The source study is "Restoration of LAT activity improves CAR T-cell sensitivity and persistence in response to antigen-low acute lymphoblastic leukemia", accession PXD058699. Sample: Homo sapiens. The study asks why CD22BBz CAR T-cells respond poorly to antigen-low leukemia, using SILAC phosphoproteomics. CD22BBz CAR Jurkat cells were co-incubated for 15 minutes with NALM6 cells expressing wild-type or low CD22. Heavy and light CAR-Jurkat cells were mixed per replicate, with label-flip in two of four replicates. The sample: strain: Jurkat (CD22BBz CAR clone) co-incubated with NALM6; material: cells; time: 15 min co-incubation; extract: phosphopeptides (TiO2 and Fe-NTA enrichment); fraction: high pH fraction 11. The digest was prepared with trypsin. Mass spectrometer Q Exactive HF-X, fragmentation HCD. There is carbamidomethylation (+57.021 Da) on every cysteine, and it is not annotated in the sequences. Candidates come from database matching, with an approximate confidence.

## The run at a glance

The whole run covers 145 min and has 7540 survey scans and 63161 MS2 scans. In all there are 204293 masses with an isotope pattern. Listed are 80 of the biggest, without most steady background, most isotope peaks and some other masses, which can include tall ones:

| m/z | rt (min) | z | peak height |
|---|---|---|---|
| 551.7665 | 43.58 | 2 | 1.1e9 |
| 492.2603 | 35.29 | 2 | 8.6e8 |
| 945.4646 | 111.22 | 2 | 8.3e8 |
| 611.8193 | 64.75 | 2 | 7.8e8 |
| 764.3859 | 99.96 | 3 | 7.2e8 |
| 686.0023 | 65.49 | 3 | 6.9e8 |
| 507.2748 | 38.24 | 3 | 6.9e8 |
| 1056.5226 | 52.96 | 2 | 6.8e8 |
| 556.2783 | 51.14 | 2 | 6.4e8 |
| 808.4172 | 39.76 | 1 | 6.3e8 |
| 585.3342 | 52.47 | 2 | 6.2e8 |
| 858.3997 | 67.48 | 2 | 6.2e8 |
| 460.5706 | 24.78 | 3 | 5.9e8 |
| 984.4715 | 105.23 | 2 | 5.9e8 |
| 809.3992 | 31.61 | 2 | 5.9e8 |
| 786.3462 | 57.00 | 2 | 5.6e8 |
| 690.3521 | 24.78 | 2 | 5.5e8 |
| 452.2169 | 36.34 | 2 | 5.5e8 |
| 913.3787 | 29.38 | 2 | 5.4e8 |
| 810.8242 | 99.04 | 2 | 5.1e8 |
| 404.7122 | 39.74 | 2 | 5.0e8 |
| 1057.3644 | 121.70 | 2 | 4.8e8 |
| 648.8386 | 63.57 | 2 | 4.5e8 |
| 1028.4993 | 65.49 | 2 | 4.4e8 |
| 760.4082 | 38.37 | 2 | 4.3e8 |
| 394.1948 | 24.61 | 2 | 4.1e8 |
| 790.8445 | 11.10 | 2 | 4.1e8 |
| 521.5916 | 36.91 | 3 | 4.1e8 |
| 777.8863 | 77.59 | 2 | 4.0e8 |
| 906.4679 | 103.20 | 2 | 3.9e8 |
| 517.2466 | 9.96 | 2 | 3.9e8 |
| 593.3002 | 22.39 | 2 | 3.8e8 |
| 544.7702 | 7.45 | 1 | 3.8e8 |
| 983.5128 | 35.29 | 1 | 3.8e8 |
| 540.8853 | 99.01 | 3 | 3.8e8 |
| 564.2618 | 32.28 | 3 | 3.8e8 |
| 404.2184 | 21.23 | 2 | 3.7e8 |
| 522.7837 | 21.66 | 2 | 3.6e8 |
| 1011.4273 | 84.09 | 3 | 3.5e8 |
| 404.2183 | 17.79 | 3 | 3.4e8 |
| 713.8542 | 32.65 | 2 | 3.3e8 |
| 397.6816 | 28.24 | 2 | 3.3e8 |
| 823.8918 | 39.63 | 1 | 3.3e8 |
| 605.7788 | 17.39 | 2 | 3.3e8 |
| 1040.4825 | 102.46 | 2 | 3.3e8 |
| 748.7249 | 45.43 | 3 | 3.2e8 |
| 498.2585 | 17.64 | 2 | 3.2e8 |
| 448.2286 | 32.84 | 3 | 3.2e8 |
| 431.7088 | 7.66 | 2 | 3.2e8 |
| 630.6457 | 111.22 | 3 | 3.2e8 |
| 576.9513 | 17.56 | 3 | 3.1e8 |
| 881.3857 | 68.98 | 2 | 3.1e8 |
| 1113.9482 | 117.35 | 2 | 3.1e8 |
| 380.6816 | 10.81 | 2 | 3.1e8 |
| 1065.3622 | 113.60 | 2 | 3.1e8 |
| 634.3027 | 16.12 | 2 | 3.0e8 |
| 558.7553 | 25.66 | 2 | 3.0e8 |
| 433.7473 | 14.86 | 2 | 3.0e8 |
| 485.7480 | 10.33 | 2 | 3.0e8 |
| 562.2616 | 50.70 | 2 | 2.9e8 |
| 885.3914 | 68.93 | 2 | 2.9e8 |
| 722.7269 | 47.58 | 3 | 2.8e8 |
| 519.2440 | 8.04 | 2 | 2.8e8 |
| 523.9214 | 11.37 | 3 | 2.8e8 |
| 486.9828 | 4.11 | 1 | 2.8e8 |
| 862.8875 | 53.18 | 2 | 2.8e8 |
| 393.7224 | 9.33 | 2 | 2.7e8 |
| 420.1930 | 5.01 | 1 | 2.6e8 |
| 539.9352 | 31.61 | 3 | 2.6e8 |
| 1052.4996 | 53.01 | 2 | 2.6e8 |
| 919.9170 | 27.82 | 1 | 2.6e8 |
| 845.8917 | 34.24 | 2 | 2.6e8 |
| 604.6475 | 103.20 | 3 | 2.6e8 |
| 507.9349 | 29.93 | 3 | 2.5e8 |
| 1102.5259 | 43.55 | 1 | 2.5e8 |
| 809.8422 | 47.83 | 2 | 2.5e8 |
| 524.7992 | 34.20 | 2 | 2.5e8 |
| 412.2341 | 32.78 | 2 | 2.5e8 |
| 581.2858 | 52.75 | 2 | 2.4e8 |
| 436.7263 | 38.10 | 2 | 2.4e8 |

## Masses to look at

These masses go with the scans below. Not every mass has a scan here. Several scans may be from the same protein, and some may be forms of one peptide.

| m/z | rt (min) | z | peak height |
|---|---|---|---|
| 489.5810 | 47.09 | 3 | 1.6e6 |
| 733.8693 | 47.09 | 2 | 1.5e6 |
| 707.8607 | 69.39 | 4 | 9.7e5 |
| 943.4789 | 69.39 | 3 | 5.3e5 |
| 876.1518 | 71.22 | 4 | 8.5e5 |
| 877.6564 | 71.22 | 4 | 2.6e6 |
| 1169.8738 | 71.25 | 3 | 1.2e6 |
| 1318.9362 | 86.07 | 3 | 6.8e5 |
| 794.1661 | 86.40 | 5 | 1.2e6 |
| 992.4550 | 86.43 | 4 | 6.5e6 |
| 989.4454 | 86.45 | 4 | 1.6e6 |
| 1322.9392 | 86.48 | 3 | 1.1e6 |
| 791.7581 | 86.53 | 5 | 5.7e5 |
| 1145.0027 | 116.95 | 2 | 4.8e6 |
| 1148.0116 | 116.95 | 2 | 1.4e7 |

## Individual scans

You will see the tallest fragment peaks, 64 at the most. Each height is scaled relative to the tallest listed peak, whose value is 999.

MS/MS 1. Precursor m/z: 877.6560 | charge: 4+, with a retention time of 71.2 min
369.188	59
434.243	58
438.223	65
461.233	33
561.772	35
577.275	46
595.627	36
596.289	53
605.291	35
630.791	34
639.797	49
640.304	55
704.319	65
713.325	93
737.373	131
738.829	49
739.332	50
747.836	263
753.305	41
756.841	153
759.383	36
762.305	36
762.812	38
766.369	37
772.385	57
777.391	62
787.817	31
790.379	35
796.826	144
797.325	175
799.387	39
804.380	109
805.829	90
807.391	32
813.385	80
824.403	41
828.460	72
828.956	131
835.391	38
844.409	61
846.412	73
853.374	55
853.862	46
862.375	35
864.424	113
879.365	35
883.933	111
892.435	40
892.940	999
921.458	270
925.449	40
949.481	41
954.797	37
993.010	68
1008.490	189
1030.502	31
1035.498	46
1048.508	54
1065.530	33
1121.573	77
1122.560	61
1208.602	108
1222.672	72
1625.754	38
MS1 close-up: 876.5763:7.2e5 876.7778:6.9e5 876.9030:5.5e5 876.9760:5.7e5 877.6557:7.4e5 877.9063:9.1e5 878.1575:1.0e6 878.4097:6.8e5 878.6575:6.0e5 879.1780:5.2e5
Peak identities: 438.223 (y3) | 737.373 (y6) | 369.188 (y6²⁺) | 824.403 (y7) | 921.458 (y8) | 461.233 (y8²⁺) | 1008.490 (y9) | 1121.573 (y10) | 1208.602 (y11) | 772.385 (y14²⁺) | 844.409 (y16²⁺) | 892.940 (y17²⁺) | 595.627 (y17³⁺) | 949.481 (y18²⁺) | 762.305 (b14²⁺) | 805.829 (b15²⁺) | 862.375 (b16²⁺) | 596.289 (y11-NH3²⁺) | 883.933 (y17-H2O²⁺) | 1048.508 (y20-H2O²⁺) | 835.391 (b8-H3PO4) | 1035.498 (b10-H3PO4) | 561.772 (b11-H3PO4²⁺) | 605.291 (b12-H3PO4²⁺) | 713.325 (b14-H3PO4²⁺) | 753.305 (b14-H2O²⁺) | 756.841 (b15-H3PO4²⁺) | 796.826 (b15-H2O²⁺) | 1625.754 (b16-H3PO4) | 813.385 (b16-H3PO4²⁺) | 853.374 (b16-H2O²⁺) | 577.275 (int PGSPTH) | 762.812 (b14²⁺ M+1) | 797.325 (b15-H2O²⁺ M+1)
Putative IDs:
#1 SFSS[Phospho]GLHHSLSSSESLPGSPTHSLSPSPTTPCR[Label:13C(6)] (prob. 0.25)
#2 SFS[Phospho]SGLHHSLSSSESLPGSPTHSLSPSPTTPCR[Label:13C(6)] (prob. 0.25)
#3 SFSSGLHHS[Phospho]LSSSESLPGSPTHSLSPSPTTPCR[Label:13C(6)] (prob. 0.20)
#4 SFSSGLHHSLS[Phospho]SSESLPGSPTHSLSPSPTTPCR[Label:13C(6)] (prob. 0.10)
Source protein: Microtubule-associated serine/threonine-protein kinase 3 (MAST3, O60307)

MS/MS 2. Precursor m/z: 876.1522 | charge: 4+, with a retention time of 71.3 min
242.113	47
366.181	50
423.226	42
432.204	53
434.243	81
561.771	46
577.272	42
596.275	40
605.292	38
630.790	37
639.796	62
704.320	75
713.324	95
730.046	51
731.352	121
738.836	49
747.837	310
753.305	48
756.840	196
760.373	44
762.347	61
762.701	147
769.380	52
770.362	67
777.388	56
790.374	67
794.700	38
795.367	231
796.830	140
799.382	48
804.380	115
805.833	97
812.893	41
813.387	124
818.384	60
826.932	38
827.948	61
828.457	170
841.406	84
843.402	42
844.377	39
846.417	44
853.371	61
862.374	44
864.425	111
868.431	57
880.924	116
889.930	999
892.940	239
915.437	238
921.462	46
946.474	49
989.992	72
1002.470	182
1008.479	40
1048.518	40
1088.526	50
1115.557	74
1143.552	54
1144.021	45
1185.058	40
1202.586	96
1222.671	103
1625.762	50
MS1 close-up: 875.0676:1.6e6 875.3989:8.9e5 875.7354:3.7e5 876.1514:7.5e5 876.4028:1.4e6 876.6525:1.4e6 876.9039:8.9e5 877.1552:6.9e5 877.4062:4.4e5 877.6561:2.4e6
Peak identities: 432.204 (y3) | 731.352 (y6) | 366.181 (y6²⁺) | 818.384 (y7) | 915.437 (y8) | 1002.470 (y9) | 1115.557 (y10) | 1202.586 (y11) | 769.380 (y14²⁺) | 812.893 (y15²⁺) | 841.406 (y16²⁺) | 889.930 (y17²⁺) | 946.474 (y18²⁺) | 989.992 (y19²⁺) | 1185.058 (y23²⁺) | 790.374 (y23³⁺) | 805.833 (b15²⁺) | 862.374 (b16²⁺) | 760.373 (y14-H2O²⁺) | 804.380 (y15-NH3²⁺) | 880.924 (y17-H2O²⁺) | 561.771 (b11-H3PO4²⁺) | 605.292 (b12-H3PO4²⁺) | 713.324 (b14-H3PO4²⁺) | 753.305 (b14-H2O²⁺) | 756.840 (b15-H3PO4²⁺) | 796.830 (b15-H2O²⁺) | 1625.762 (b16-H3PO4) | 813.387 (b16-H3PO4²⁺) | 853.371 (b16-H2O²⁺) | 242.113 (int PGS) | 577.272 (int PGSPTH)
Putative IDs:
#1 SFSSGLHHS[Phospho]LSSSESLPGSPTHSLSPSPTTPCR (prob. 0.25)
#2 SFSS[Phospho]GLHHSLSSSESLPGSPTHSLSPSPTTPCR (prob. 0.25)
#3 SFS[Phospho]SGLHHSLSSSESLPGSPTHSLSPSPTTPCR (prob. 0.25)
#4 S[Phospho]FSSGLHHSLSSSESLPGSPTHSLSPSPTTPCR (prob. 0.15)
Source protein: Microtubule-associated serine/threonine-protein kinase 3 (MAST3, O60307)

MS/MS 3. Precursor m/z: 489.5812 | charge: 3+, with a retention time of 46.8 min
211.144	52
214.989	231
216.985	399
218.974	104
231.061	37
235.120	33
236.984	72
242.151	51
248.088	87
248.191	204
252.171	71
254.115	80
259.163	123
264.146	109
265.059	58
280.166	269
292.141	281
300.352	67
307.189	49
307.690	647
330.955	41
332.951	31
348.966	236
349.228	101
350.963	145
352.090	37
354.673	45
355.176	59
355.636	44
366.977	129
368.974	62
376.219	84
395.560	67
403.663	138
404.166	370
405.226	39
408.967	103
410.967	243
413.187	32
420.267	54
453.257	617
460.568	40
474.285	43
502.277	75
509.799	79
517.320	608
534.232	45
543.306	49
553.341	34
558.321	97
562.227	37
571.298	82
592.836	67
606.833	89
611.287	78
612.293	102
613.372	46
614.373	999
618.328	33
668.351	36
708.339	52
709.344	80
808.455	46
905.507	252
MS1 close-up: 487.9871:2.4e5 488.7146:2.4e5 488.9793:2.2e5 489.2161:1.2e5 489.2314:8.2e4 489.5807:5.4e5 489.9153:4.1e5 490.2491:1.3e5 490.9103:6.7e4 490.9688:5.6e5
Peak identities: 349.228 (y3) | 420.267 (y4) | 517.320 (y5) | 259.163 (y5²⁺) | 614.373 (y6) | 307.690 (y6²⁺) | 376.219 (y7²⁺) | 808.455 (y8) | 905.507 (y9) | 453.257 (y9²⁺) | 509.799 (y10²⁺) | 558.321 (y11²⁺) | 460.568 (y13³⁺) | 352.090 (b3) | 562.227 (b5) | 592.836 (y12-H3PO4²⁺) | 254.115 (b3-H3PO4) | 618.328 (b7-H3PO4) | 534.232 (a5) | 211.144 (int PL) | 235.120 (int HP) | 265.059 (int PS[Phospho]) | 292.141 (int PGH) | 405.226 (int LPGH) | 502.277 (int PLPGH)
Putative IDs:
#1 SPS[Phospho]PLPGHPPAPAR[Label:13C(6)] (prob. 0.70)
#2 S[Phospho]PSPLPGHPPAPAR[Label:13C(6)] (prob. 0.30)
Source protein: Microtubule-associated serine/threonine-protein kinase 3 (MAST3, O60307)

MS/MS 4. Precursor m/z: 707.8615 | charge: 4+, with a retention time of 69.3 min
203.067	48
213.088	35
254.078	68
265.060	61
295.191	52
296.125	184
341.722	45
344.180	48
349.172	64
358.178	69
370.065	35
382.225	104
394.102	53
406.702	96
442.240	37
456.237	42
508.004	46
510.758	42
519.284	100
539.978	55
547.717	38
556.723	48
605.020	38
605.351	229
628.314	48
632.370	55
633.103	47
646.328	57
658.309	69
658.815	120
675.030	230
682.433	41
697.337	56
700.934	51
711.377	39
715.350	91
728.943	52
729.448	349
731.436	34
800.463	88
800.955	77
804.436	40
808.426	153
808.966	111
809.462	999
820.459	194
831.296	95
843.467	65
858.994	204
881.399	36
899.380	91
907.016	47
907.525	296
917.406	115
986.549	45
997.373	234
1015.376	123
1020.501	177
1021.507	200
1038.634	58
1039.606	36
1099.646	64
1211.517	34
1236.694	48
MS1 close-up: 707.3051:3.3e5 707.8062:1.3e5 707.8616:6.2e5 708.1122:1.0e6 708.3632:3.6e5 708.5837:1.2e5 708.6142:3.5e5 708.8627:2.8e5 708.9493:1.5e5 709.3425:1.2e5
Peak identities: 295.191 (y3) | 382.225 (y4) | 519.284 (y5) | 632.370 (y6) | 731.436 (y7) | 1038.634 (y10) | 700.934 (y13²⁺) | 729.448 (y14²⁺) | 809.462 (y15²⁺) | 539.978 (y15³⁺) | 858.994 (y16²⁺) | 907.525 (y17²⁺) | 605.351 (y17³⁺) | 820.459 (y23³⁺) | 203.067 (b2) | 370.065 (b3) | 831.296 (b7) | 1015.376 (b9) | 556.723 (b10²⁺) | 1211.517 (b11) | 800.463 (y15-H2O²⁺) | 800.955 (y15-NH3²⁺) | 917.406 (b9-H3PO4) | 997.373 (b9-H2O) | 547.717 (b10-H2O²⁺) | 213.088 (int DP) | 265.060 (int S[Phospho]P) | 646.328 (int PSR[Label:13C(6)]DPS)
Putative IDs:
#1 DSS[Phospho]PSR[Label:13C(6)]DPSPVCGSLR[Label:13C(6)]PPIVIHSSGK[Label:2H(4)] (prob. 0.90)
#2 DSSPS[Phospho]R[Label:13C(6)]DPSPVCGSLR[Label:13C(6)]PPIVIHSSGK[Label:2H(4)] (prob. 0.05)
Source protein: Microtubule-associated serine/threonine-protein kinase 3 (MAST3, O60307)

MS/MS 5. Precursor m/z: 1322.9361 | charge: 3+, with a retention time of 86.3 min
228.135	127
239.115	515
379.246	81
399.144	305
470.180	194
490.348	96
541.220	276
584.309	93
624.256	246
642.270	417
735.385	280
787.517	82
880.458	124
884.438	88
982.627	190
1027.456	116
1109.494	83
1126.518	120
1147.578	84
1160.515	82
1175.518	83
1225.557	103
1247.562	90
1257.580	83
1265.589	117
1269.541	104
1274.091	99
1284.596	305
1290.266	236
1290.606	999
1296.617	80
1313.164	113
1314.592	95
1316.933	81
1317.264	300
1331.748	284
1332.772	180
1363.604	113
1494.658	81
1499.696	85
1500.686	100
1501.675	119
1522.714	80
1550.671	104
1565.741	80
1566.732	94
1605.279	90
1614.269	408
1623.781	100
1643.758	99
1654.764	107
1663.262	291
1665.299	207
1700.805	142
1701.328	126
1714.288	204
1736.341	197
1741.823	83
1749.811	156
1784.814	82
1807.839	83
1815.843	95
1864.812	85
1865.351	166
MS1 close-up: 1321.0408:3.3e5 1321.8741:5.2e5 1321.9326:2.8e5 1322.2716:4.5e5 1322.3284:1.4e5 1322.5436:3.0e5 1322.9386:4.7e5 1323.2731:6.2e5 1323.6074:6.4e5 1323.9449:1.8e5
Peak identities: 1331.748 (y11) | 1663.262 (y30²⁺) | 1784.814 (y33²⁺) | 1864.812 (y34²⁺) | 239.115 (b2) | 399.144 (b3) | 470.180 (b4) | 541.220 (b5) | 642.270 (b6) | 1147.578 (y21-H3PO4²⁺) | 1313.164 (y24-H3PO4²⁺) | 1565.741 (y29-H3PO4²⁺) | 1614.269 (y30-H3PO4²⁺) | 1654.764 (y30-NH3²⁺) | 1815.843 (y34-H3PO4²⁺) | 624.256 (b6-H2O) | 1269.541 (b25-H3PO4²⁺) | 1290.266 (p-H3PO4³⁺) | 1316.933 (p-H2O³⁺) | 1317.264 (p-NH3³⁺) | 1290.606 (p-H3PO4³⁺ M+1)
Putative IDs:
#1 THCAATPSSSEDTETVSNSSEGR[Label:13C(6)]AS[Phospho]PHDVLETIFVR[Label:13C(6)] (prob. 0.50)
#2 THCAATPSSSEDT[Phospho]ETVSNSSEGR[Label:13C(6)]ASPHDVLETIFVR[Label:13C(6)] (prob. 0.10)
#3 THCAATPSSSEDTETVS[Phospho]NSSEGR[Label:13C(6)]ASPHDVLETIFVR[Label:13C(6)] (prob. 0.05)
#4 THCAATPSSSEDTETVSNSS[Phospho]EGR[Label:13C(6)]ASPHDVLETIFVR[Label:13C(6)] (prob. 0.05)
Source protein: Isoform 2 of Autophagy-related protein 13 (ATG13, O75143-2) (or a close relative), if the peptide is right

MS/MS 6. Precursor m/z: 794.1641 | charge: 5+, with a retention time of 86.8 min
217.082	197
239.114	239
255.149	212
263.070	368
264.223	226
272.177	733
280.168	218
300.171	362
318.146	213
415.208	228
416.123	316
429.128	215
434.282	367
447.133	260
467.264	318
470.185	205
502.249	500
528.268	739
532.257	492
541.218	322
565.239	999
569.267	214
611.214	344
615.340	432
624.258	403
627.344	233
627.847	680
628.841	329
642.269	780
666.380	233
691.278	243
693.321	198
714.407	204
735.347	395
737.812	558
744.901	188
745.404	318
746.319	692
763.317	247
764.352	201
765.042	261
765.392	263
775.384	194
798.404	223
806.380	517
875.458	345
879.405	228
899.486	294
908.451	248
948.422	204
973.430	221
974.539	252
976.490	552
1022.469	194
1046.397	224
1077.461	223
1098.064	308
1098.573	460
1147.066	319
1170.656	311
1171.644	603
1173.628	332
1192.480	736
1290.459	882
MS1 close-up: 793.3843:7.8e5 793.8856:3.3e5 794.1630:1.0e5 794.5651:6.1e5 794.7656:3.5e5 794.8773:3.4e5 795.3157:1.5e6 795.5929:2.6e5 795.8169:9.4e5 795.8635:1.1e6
Peak identities: 666.380 (y11²⁺) | 1147.066 (y20²⁺) | 765.042 (y20³⁺) | 908.451 (y24³⁺) | 239.114 (b2) | 470.185 (b4) | 541.218 (b5) | 642.269 (b6) | 565.239 (b11²⁺) | 1098.064 (y20-H3PO4²⁺) | 624.258 (b6-H2O) | 1098.573 (y20-H3PO4²⁺ M+1)
Putative IDs:
#1 THCAATPSSSEDTETVSNSSEGR[Label:13C(6)]AS[Phospho]PHDVLETIFVR[Label:13C(6)] (prob. 0.15)
#2 THCAATPSSSEDTETVSNS[Phospho]SEGR[Label:13C(6)]ASPHDVLETIFVR[Label:13C(6)] (prob. 0.10)
#3 THCAATPSSSEDTETVSNSS[Phospho]EGR[Label:13C(6)]ASPHDVLETIFVR[Label:13C(6)] (prob. 0.10)
#4 THCAATPSSSEDTETVS[Phospho]NSSEGR[Label:13C(6)]ASPHDVLETIFVR[Label:13C(6)] (prob. 0.05)
Source protein: Isoform 2 of Autophagy-related protein 13 (ATG13, O75143-2) (or a close relative), if the peptide is right

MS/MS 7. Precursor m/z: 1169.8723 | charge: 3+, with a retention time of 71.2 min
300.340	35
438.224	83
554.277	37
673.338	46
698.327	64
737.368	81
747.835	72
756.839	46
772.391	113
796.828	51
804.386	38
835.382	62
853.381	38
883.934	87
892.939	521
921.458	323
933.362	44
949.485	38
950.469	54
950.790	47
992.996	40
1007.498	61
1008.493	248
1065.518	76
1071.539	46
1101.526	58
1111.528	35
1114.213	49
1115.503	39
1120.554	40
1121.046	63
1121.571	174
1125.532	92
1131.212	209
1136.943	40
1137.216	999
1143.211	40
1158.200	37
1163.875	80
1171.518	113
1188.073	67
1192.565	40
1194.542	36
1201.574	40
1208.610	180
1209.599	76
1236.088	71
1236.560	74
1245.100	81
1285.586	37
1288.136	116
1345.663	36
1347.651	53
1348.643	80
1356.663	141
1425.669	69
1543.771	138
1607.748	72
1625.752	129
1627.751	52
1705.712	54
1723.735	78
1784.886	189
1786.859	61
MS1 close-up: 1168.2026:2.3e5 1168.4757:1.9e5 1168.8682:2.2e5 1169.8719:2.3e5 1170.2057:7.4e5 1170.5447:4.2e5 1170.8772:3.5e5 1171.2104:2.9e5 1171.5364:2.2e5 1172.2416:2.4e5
Peak identities: 438.224 (y3) | 737.368 (y6) | 921.458 (y8) | 1008.493 (y9) | 1121.571 (y10) | 1208.610 (y11) | 1345.663 (y12) | 673.338 (y12²⁺) | 1543.771 (y14) | 772.391 (y14²⁺) | 1784.886 (y17) | 892.939 (y17²⁺) | 949.485 (y18²⁺) | 992.996 (y19²⁺) | 1188.073 (y23²⁺) | 1288.136 (y25²⁺) | 1356.663 (y26²⁺) | 933.362 (b8) | 1723.735 (b16) | 883.934 (y17-H2O²⁺) | 1236.088 (y24-NH3²⁺) | 1347.651 (y26-H2O²⁺) | 698.327 (b7-H3PO4) | 835.382 (b8-H3PO4) | 756.839 (b15-H3PO4²⁺) | 796.828 (b15-H2O²⁺) | 1625.752 (b16-H3PO4) | 1705.712 (b16-H2O) | 853.381 (b16-H2O²⁺) | 1101.526 (b22-H3PO4²⁺) | 1201.574 (b24-H3PO4²⁺) | 1245.100 (b25-H3PO4²⁺) | 1137.216 (p-H3PO4³⁺) | 1163.875 (p-H2O³⁺)
Putative IDs:
#1 SFSS[Phospho]GLHHSLSSSESLPGSPTHSLSPSPTTPCR[Label:13C(6)] (prob. 0.40)
#2 SFS[Phospho]SGLHHSLSSSESLPGSPTHSLSPSPTTPCR[Label:13C(6)] (prob. 0.30)
#3 S[Phospho]FSSGLHHSLSSSESLPGSPTHSLSPSPTTPCR[Label:13C(6)] (prob. 0.20)
Source protein: Microtubule-associated serine/threonine-protein kinase 3 (MAST3, O60307)

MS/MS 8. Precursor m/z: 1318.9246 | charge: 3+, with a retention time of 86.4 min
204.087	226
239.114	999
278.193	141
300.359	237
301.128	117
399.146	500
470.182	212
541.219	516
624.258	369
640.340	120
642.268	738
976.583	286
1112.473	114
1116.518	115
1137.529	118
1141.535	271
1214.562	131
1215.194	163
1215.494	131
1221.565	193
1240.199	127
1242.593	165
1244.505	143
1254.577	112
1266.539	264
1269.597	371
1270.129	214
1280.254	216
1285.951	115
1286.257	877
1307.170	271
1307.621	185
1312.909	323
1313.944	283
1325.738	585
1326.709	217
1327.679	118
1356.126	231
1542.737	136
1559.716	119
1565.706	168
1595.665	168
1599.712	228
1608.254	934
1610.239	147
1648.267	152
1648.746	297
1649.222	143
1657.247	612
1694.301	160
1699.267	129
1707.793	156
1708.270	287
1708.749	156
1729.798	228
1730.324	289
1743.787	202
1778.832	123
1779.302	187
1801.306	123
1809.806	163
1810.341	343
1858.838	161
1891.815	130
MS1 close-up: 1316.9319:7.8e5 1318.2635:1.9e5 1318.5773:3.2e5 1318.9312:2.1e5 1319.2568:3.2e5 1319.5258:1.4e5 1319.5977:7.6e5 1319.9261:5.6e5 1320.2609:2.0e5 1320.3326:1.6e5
Peak identities: 976.583 (y8) | 1325.738 (y11) | 1356.126 (y24²⁺) | 1657.247 (y30²⁺) | 1707.793 (y31²⁺) | 1778.832 (y33²⁺) | 1858.838 (y34²⁺) | 239.114 (b2) | 399.146 (b3) | 470.182 (b4) | 541.219 (b5) | 642.268 (b6) | 1559.716 (y29-H3PO4²⁺) | 1599.712 (y29-H2O²⁺) | 1608.254 (y30-H3PO4²⁺) | 1648.746 (y30-NH3²⁺) | 1699.267 (y31-NH3²⁺) | 1694.301 (y32-H3PO4²⁺) | 624.258 (b6-H2O) | 1266.539 (b25-H3PO4²⁺) | 1286.257 (p-H3PO4³⁺) | 1312.909 (p-H2O³⁺)
Putative IDs:
#1 THCAATPSSSEDTETVSNSSEGRAS[Phospho]PHDVLETIFVR (prob. 0.50)
#2 THCAATPSSSEDTETVS[Phospho]NSSEGRASPHDVLETIFVR (prob. 0.10)
#3 THCAATPSSSEDTETVSNSS[Phospho]EGRASPHDVLETIFVR (prob. 0.10)
#4 THCAATPSSSEDTETVSNS[Phospho]SEGRASPHDVLETIFVR (prob. 0.10)
Source protein: Isoform 2 of Autophagy-related protein 13 (ATG13, O75143-2) (or a close relative), if the peptide is right

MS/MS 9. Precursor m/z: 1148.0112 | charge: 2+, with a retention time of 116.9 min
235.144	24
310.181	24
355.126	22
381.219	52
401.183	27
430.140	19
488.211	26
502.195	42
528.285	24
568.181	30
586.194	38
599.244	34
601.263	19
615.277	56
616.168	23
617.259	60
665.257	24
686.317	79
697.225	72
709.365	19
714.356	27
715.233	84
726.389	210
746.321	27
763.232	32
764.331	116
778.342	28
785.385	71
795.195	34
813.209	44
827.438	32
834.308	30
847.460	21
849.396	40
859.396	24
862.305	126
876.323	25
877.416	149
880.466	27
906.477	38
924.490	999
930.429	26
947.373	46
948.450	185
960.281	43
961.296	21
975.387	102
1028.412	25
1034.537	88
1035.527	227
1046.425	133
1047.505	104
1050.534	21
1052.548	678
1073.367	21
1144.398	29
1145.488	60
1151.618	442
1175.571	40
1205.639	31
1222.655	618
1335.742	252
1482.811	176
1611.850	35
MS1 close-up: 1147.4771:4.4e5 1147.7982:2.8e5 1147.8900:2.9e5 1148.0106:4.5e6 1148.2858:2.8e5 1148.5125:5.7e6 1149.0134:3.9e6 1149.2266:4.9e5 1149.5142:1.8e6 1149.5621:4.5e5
Peak identities: 310.181 (y2) | 381.219 (y3) | 528.285 (y4) | 726.389 (y6) | 827.438 (y7) | 924.490 (y8) | 1052.548 (y9) | 1151.618 (y10) | 1222.655 (y11) | 1335.742 (y12) | 1482.811 (y13) | 1611.850 (y14) | 430.140 (b3) | 813.209 (b6) | 960.281 (b7) | 1073.367 (b8) | 1144.398 (b9) | 709.365 (y6-NH3) | 906.477 (y8-H2O) | 1034.537 (y9-H2O) | 1035.527 (y9-NH3) | 1205.639 (y11-NH3) | 586.194 (b5-H3PO4) | 715.233 (b6-H3PO4) | 795.195 (b6-H2O) | 862.305 (b7-H3PO4) | 975.387 (b8-H3PO4) | 1046.425 (b9-H3PO4) | 1145.488 (b10-H3PO4) | 235.144 (a2)
Putative IDs:
#1 VYS[Phospho]S[Phospho]SEFLAVQPTPTFAER[Label:13C(6)] (prob. 0.50)
#2 VYS[Phospho]SS[Phospho]EFLAVQPTPTFAER[Label:13C(6)] (prob. 0.20)
#3 VY[Phospho]SS[Phospho]SEFLAVQPTPTFAER[Label:13C(6)] (prob. 0.15)
#4 VY[Phospho]SSS[Phospho]EFLAVQPTPTFAER[Label:13C(6)] (prob. 0.05)
Source protein: Microtubule-associated serine/threonine-protein kinase 3 (MAST3, O60307)

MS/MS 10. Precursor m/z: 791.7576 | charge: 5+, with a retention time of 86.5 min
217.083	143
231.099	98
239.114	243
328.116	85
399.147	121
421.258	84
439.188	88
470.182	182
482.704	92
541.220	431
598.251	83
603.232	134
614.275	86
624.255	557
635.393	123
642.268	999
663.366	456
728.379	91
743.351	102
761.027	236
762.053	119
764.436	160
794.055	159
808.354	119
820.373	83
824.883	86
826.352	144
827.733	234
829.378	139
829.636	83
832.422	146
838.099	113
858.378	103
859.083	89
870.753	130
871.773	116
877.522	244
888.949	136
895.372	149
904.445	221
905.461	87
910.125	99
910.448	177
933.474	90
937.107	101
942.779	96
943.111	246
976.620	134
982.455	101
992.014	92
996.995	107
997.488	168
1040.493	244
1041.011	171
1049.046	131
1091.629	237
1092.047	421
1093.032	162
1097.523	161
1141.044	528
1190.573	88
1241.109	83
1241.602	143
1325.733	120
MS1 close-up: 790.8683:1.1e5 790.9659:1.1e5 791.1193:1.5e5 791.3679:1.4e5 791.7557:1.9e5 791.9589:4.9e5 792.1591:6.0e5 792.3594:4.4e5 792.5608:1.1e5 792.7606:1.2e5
Peak identities: 421.258 (y3) | 635.393 (y5) | 764.436 (y6) | 877.522 (y7) | 1091.629 (y9) | 1325.733 (y11) | 663.366 (y11²⁺) | 888.949 (y15²⁺) | 996.995 (y17²⁺) | 1040.493 (y18²⁺) | 1097.523 (y19²⁺) | 1141.044 (y20²⁺) | 761.027 (y20³⁺) | 1190.573 (y21²⁺) | 794.055 (y21³⁺) | 1241.109 (y22²⁺) | 827.733 (y22³⁺) | 870.753 (y23³⁺) | 904.445 (y24³⁺) | 942.779 (y25³⁺) | 239.114 (b2) | 399.147 (b3) | 470.182 (b4) | 541.220 (b5) | 642.268 (b6) | 826.352 (b8) | 1092.047 (y20-H3PO4²⁺) | 624.255 (b6-H2O) | 808.354 (b8-H2O) | 895.372 (b9-H2O) | 614.275 (a6) | 217.083 (int SE) | 231.099 (int TE) | 603.232 (int PSSSED) | 943.111 (y25³⁺ M+1) | 997.488 (y17²⁺ M+1) | 1241.602 (y22²⁺ M+1)
Putative IDs:
#1 THCAATPSSSEDTETVSNSSEGRAS[Phospho]PHDVLETIFVR (prob. 0.95)
Source protein: Isoform 2 of Autophagy-related protein 13 (ATG13, O75143-2) (or a close relative)

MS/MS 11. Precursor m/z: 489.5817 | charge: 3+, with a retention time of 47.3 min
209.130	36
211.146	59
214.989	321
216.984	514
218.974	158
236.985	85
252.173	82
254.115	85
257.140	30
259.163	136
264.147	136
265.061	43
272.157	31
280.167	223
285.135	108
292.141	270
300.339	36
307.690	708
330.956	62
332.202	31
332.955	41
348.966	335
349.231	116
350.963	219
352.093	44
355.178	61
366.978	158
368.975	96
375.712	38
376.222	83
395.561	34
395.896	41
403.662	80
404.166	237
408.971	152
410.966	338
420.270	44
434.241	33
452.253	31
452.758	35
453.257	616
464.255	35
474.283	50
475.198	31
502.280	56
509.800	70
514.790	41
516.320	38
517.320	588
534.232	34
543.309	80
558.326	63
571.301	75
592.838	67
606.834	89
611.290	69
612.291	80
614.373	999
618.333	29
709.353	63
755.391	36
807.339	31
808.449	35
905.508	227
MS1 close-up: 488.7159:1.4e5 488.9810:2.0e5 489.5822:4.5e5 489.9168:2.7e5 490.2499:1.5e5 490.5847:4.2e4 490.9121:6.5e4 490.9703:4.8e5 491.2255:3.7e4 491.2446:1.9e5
Peak identities: 349.231 (y3) | 420.270 (y4) | 517.320 (y5) | 259.163 (y5²⁺) | 614.373 (y6) | 307.690 (y6²⁺) | 376.222 (y7²⁺) | 808.449 (y8) | 905.508 (y9) | 453.257 (y9²⁺) | 509.800 (y10²⁺) | 558.326 (y11²⁺) | 352.093 (b3) | 332.202 (y3-NH3) | 592.838 (y12-H3PO4²⁺) | 254.115 (b3-H3PO4) | 464.255 (b5-H3PO4) | 755.391 (b8-H3PO4) | 211.146 (int PL) | 265.061 (int PS[Phospho]) | 292.141 (int PGH) | 434.241 (int PPAPA) | 475.198 (int PS[Phospho]PL) | 502.280 (int PLPGH)
Putative IDs:
#1 SPS[Phospho]PLPGHPPAPAR[Label:13C(6)] (prob. 0.70)
#2 S[Phospho]PSPLPGHPPAPAR[Label:13C(6)] (prob. 0.25)
Source protein: Microtubule-associated serine/threonine-protein kinase 3 (MAST3, O60307)

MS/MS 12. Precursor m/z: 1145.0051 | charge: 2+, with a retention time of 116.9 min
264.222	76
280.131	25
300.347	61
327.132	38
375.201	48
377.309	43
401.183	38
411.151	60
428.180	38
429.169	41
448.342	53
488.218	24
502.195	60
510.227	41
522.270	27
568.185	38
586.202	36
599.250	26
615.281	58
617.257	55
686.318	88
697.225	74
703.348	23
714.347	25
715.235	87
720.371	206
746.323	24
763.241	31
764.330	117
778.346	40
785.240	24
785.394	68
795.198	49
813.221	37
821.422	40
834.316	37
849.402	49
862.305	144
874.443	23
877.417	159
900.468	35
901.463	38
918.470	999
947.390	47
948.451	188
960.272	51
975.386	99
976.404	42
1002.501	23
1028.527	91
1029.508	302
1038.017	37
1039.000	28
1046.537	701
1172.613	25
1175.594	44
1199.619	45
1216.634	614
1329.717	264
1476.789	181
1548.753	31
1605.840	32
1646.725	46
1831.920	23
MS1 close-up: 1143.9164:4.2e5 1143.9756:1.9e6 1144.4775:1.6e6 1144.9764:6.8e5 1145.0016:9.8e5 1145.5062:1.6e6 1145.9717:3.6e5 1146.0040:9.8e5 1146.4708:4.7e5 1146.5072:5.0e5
Peak identities: 375.201 (y3) | 522.270 (y4) | 720.371 (y6) | 821.422 (y7) | 918.470 (y8) | 1046.537 (y9) | 1216.634 (y11) | 1329.717 (y12) | 1476.789 (y13) | 1605.840 (y14) | 813.221 (b6) | 960.272 (b7) | 703.348 (y6-NH3) | 900.468 (y8-H2O) | 901.463 (y8-NH3) | 1028.527 (y9-H2O) | 1029.508 (y9-NH3) | 1199.619 (y11-NH3) | 586.202 (b5-H3PO4) | 715.235 (b6-H3PO4) | 795.198 (b6-H2O) | 862.305 (b7-H3PO4) | 975.386 (b8-H3PO4)
Putative IDs:
#1 VYS[Phospho]S[Phospho]SEFLAVQPTPTFAER (prob. 0.50)
#2 VYS[Phospho]SS[Phospho]EFLAVQPTPTFAER (prob. 0.15)
#3 VYSS[Phospho]S[Phospho]EFLAVQPTPTFAER (prob. 0.15)
#4 VY[Phospho]SS[Phospho]SEFLAVQPTPTFAER (prob. 0.10)
Source protein: Microtubule-associated serine/threonine-protein kinase 3 (MAST3, O60307)

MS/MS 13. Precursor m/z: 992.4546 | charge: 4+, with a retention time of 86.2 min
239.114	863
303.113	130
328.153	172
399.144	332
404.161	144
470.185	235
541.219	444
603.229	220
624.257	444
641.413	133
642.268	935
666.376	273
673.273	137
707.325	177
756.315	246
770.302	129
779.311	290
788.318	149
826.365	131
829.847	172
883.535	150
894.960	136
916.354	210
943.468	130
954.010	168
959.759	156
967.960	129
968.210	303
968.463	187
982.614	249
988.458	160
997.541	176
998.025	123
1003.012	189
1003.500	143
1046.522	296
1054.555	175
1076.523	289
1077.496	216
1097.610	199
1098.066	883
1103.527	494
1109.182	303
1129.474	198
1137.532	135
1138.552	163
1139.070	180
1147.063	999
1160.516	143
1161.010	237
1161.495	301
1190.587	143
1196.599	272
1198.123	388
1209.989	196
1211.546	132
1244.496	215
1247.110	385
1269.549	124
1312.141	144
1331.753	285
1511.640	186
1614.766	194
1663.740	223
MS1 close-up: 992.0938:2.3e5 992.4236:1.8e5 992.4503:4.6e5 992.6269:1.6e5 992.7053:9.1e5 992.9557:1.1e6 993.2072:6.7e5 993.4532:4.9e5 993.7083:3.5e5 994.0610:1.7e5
Against scan 10, this peptide measures about 12.04 Da heavier. Recurring here: that scan's b2, b3, b4, b5, b6 and b8. Moved by the same mass, divided by the ion's charge: that scan's y15²⁺ to 894.960, y17²⁺ to 1003.012, y18²⁺ to 1046.522, y19²⁺ to 1103.527, y20²⁺ to 1147.063.
Peak identities: 641.413 (y5) | 883.535 (y7) | 982.614 (y8) | 1097.610 (y9) | 1331.753 (y11) | 666.376 (y11²⁺) | 894.960 (y15²⁺) | 1003.012 (y17²⁺) | 1046.522 (y18²⁺) | 1103.527 (y19²⁺) | 1147.063 (y20²⁺) | 1196.599 (y21²⁺) | 1247.110 (y22²⁺) | 1614.766 (y29²⁺) | 1109.182 (y30³⁺) | 239.114 (b2) | 399.144 (b3) | 470.185 (b4) | 541.219 (b5) | 642.268 (b6) | 826.365 (b8) | 1129.474 (b11) | 1244.496 (b12) | 673.273 (b13²⁺) | 788.318 (b15²⁺) | 954.010 (y17-H3PO4²⁺) | 997.541 (y18-H3PO4²⁺) | 1054.555 (y19-H3PO4²⁺) | 1098.066 (y20-H3PO4²⁺) | 1138.552 (y20-NH3²⁺) | 1198.123 (y22-H3PO4²⁺) | 624.257 (b6-H2O) | 779.311 (b15-H2O²⁺) | 1269.549 (b25-H3PO4²⁺) | 967.960 (p-H3PO4⁴⁺) | 303.113 (int CAA) | 404.161 (int CAAT) | 603.229 (int PSSSED) | 968.210 (p-H3PO4⁴⁺ M+1) | 968.463 (p-H3PO4⁴⁺ M+2)
Putative IDs:
#1 THCAATPSSSEDTETVSNSSEGR[Label:13C(6)]AS[Phospho]PHDVLETIFVR[Label:13C(6)] (prob. 0.90)
#2 THCAATPSSSEDTETVSNSS[Phospho]EGR[Label:13C(6)]ASPHDVLETIFVR[Label:13C(6)] (prob. 0.05)
Source protein: Isoform 2 of Autophagy-related protein 13 (ATG13, O75143-2) (or a close relative)

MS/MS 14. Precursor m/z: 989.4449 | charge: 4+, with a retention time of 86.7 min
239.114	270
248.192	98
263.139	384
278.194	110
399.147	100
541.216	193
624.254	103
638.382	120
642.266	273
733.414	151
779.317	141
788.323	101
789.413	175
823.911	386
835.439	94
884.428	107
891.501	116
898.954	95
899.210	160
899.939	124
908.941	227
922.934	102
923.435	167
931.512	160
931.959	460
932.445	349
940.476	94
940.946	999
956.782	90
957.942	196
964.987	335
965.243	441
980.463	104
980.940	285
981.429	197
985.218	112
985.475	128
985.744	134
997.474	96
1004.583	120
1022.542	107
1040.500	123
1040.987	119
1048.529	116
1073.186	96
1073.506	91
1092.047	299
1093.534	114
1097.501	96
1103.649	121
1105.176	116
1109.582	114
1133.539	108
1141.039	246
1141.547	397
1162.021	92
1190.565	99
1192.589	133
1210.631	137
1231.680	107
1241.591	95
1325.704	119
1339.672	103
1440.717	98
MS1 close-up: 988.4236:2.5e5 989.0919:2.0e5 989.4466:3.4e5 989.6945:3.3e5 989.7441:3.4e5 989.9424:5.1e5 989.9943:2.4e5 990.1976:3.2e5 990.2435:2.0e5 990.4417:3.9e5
Same neutral mass as scan 10, at another charge and at about the same time. Recurring here: scan 10's b3, b5, b6, y11, y18²⁺, y19²⁺, y20²⁺ and y21²⁺.
Peak identities: 1325.704 (y11) | 1040.500 (y18²⁺) | 1097.501 (y19²⁺) | 1141.039 (y20²⁺) | 1190.565 (y21²⁺) | 1105.176 (y30³⁺) | 239.114 (b2) | 399.147 (b3) | 541.216 (b5) | 642.266 (b6) | 788.323 (b15²⁺) | 1048.529 (y19-H3PO4²⁺) | 1092.047 (y20-H3PO4²⁺) | 624.254 (b6-H2O) | 779.317 (b15-H2O²⁺) | 1141.547 (y20²⁺ M+1)
Putative IDs:
#1 THCAATPSSSEDTETVSNSSEGRAS[Phospho]PHDVLETIFVR (prob. 0.60)
#2 THCAATPSSSEDTETVSNSS[Phospho]EGRASPHDVLETIFVR (prob. 0.10)
#3 THCAATPSSSEDTETVSNS[Phospho]SEGRASPHDVLETIFVR (prob. 0.10)
#4 THCAATPSSSEDTETVSNSSEGRASPHDVLET[Phospho]IFVR (prob. 0.10)
Source protein: Isoform 2 of Autophagy-related protein 13 (ATG13, O75143-2) (or a close relative)

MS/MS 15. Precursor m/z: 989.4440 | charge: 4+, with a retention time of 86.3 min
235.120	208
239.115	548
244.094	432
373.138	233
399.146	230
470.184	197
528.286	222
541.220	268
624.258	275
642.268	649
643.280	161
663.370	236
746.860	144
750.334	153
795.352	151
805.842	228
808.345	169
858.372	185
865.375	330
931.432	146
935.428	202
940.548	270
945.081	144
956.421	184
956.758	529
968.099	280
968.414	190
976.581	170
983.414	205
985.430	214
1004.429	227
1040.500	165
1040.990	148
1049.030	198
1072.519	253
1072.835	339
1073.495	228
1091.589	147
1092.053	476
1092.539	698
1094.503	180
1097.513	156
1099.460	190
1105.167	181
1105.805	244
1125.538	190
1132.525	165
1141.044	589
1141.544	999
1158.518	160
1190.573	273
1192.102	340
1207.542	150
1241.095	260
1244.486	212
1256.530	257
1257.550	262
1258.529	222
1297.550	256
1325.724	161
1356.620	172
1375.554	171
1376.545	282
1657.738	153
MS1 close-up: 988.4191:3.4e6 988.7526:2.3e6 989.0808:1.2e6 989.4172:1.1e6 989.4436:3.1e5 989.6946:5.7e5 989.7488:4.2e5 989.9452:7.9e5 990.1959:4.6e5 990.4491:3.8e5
Same neutral mass as scan 10, at another charge and at about the same time. Recurring here: that scan's b6, y11, y11²⁺, y18²⁺, y19²⁺, y20²⁺, y21²⁺ and y22²⁺.
Peak identities: 976.581 (y8) | 1325.724 (y11) | 663.370 (y11²⁺) | 746.860 (y12²⁺) | 1040.500 (y18²⁺) | 1097.513 (y19²⁺) | 1141.044 (y20²⁺) | 1190.573 (y21²⁺) | 1241.095 (y22²⁺) | 1105.167 (y30³⁺) | 239.115 (b2) | 399.146 (b3) | 470.184 (b4) | 541.220 (b5) | 642.268 (b6) | 1244.486 (b12) | 1092.053 (y20-H3PO4²⁺) | 1132.525 (y20-NH3²⁺) | 1192.102 (y22-H3PO4²⁺) | 624.258 (b6-H2O) | 808.345 (b8-H2O) | 1141.544 (y20²⁺ M+1)
Putative IDs:
#1 THCAATPSSSEDTETVSNSSEGRAS[Phospho]PHDVLETIFVR (prob. 0.65)
#2 THCAATPSSSEDTETVSNSS[Phospho]EGRASPHDVLETIFVR (prob. 0.15)
#3 THCAATPSSSEDTETVSNS[Phospho]SEGRASPHDVLETIFVR (prob. 0.10)
Source protein: Isoform 2 of Autophagy-related protein 13 (ATG13, O75143-2) (or a close relative)

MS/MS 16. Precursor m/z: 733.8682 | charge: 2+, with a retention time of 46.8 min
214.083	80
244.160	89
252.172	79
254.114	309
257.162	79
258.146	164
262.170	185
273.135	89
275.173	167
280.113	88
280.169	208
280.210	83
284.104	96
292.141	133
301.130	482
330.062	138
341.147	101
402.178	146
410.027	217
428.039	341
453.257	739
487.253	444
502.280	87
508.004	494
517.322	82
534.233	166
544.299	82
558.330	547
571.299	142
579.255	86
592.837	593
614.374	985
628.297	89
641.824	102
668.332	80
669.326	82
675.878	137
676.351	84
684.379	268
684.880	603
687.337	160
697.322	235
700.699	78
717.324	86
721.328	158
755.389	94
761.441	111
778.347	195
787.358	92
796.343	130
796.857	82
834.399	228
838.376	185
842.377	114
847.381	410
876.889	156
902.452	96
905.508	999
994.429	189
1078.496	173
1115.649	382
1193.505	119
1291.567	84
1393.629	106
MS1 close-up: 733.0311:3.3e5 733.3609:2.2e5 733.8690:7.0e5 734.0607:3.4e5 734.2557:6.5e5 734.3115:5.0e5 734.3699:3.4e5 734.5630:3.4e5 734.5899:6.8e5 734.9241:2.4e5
Peak identities: 252.172 (y2) | 517.322 (y5) | 614.374 (y6) | 905.508 (y9) | 453.257 (y9²⁺) | 1115.649 (y11) | 558.330 (y11²⁺) | 641.824 (y12²⁺) | 592.837 (y12-H3PO4²⁺) | 254.114 (b3-H3PO4) | 755.389 (b8-H3PO4) | 684.880 (p-H3PO4²⁺) | 292.141 (int PGH) | 502.280 (int PLPGH)
Putative IDs:
#1 SPS[Phospho]PLPGHPPAPAR[Label:13C(6)] (prob. 0.70)
Source protein: Microtubule-associated serine/threonine-protein kinase 3 (MAST3, O60307), if the peptide is right

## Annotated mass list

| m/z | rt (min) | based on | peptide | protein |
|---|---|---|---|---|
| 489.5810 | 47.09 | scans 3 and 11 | SPS[Phospho]PLPGHPPAPAR[Label:13C(6)] (site uncertain) | MAST3 |
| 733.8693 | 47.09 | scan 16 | SPS[Phospho]PLPGHPPAPAR[Label:13C(6)] (uncertain) | MAST3, if the peptide is right |
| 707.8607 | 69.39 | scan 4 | DSS[Phospho]PSR[Label:13C(6)]DPSPVCGSLR[Label:13C(6)]PPIVIHSSGK[Label:2H(4)] (site uncertain) | MAST3 |
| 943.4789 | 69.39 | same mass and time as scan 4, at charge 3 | DSS[Phospho]PSR[Label:13C(6)]DPSPVCGSLR[Label:13C(6)]PPIVIHSSGK[Label:2H(4)] (site uncertain) | MAST3 |
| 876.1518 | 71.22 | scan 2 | SFSSGLHHS[Phospho]LSSSESLPGSPTHSLSPSPTTPCR (site uncertain) | MAST3 |
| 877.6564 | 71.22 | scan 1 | SFSS[Phospho]GLHHSLSSSESLPGSPTHSLSPSPTTPCR[Label:13C(6)] (site uncertain) | MAST3 |
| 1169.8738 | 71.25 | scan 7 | SFSS[Phospho]GLHHSLSSSESLPGSPTHSLSPSPTTPCR[Label:13C(6)] (site uncertain) | MAST3 |
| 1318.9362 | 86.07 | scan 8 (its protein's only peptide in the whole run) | THCAATPSSSEDTETVSNSSEGRAS[Phospho]PHDVLETIFVR (uncertain) | ATG13 (or a close relative), if the peptide is right (rests on one peptide) |
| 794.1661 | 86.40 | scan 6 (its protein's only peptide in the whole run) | THCAATPSSSEDTETVSNSSEGR[Label:13C(6)]AS[Phospho]PHDVLETIFVR[Label:13C(6)] (only a guess) | ATG13 (or a close relative), if the peptide is right (rests on one peptide) |
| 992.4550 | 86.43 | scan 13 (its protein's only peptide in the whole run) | THCAATPSSSEDTETVSNSSEGR[Label:13C(6)]AS[Phospho]PHDVLETIFVR[Label:13C(6)] (site uncertain) | ATG13 (or a close relative) (rests on one peptide) |
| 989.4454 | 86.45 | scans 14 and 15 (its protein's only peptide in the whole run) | THCAATPSSSEDTETVSNSSEGRAS[Phospho]PHDVLETIFVR (site uncertain) | ATG13 (or a close relative) (rests on one peptide) |
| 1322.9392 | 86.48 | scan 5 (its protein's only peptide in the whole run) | THCAATPSSSEDTETVSNSSEGR[Label:13C(6)]AS[Phospho]PHDVLETIFVR[Label:13C(6)] (only a guess) | ATG13 (or a close relative), if the peptide is right (rests on one peptide) |
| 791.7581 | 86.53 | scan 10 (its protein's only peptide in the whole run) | THCAATPSSSEDTETVSNSSEGRAS[Phospho]PHDVLETIFVR | ATG13 (or a close relative) (rests on one peptide) |
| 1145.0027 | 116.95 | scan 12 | VYS[Phospho]S[Phospho]SEFLAVQPTPTFAER (site uncertain) | MAST3 |
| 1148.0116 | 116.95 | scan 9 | VYS[Phospho]S[Phospho]SEFLAVQPTPTFAER[Label:13C(6)] (site uncertain) | MAST3 |

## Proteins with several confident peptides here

- Scans 1, 2, 3, 4, 7, 9, 11 and 12: 4 peptides of Microtubule-associated serine/threonine-protein kinase 3 (MAST3, O60307). These scans cover residues 707-725, 933-958, 1091-1123 and 1201-1214 of its 1309 residues. Scan 16 may belong here too.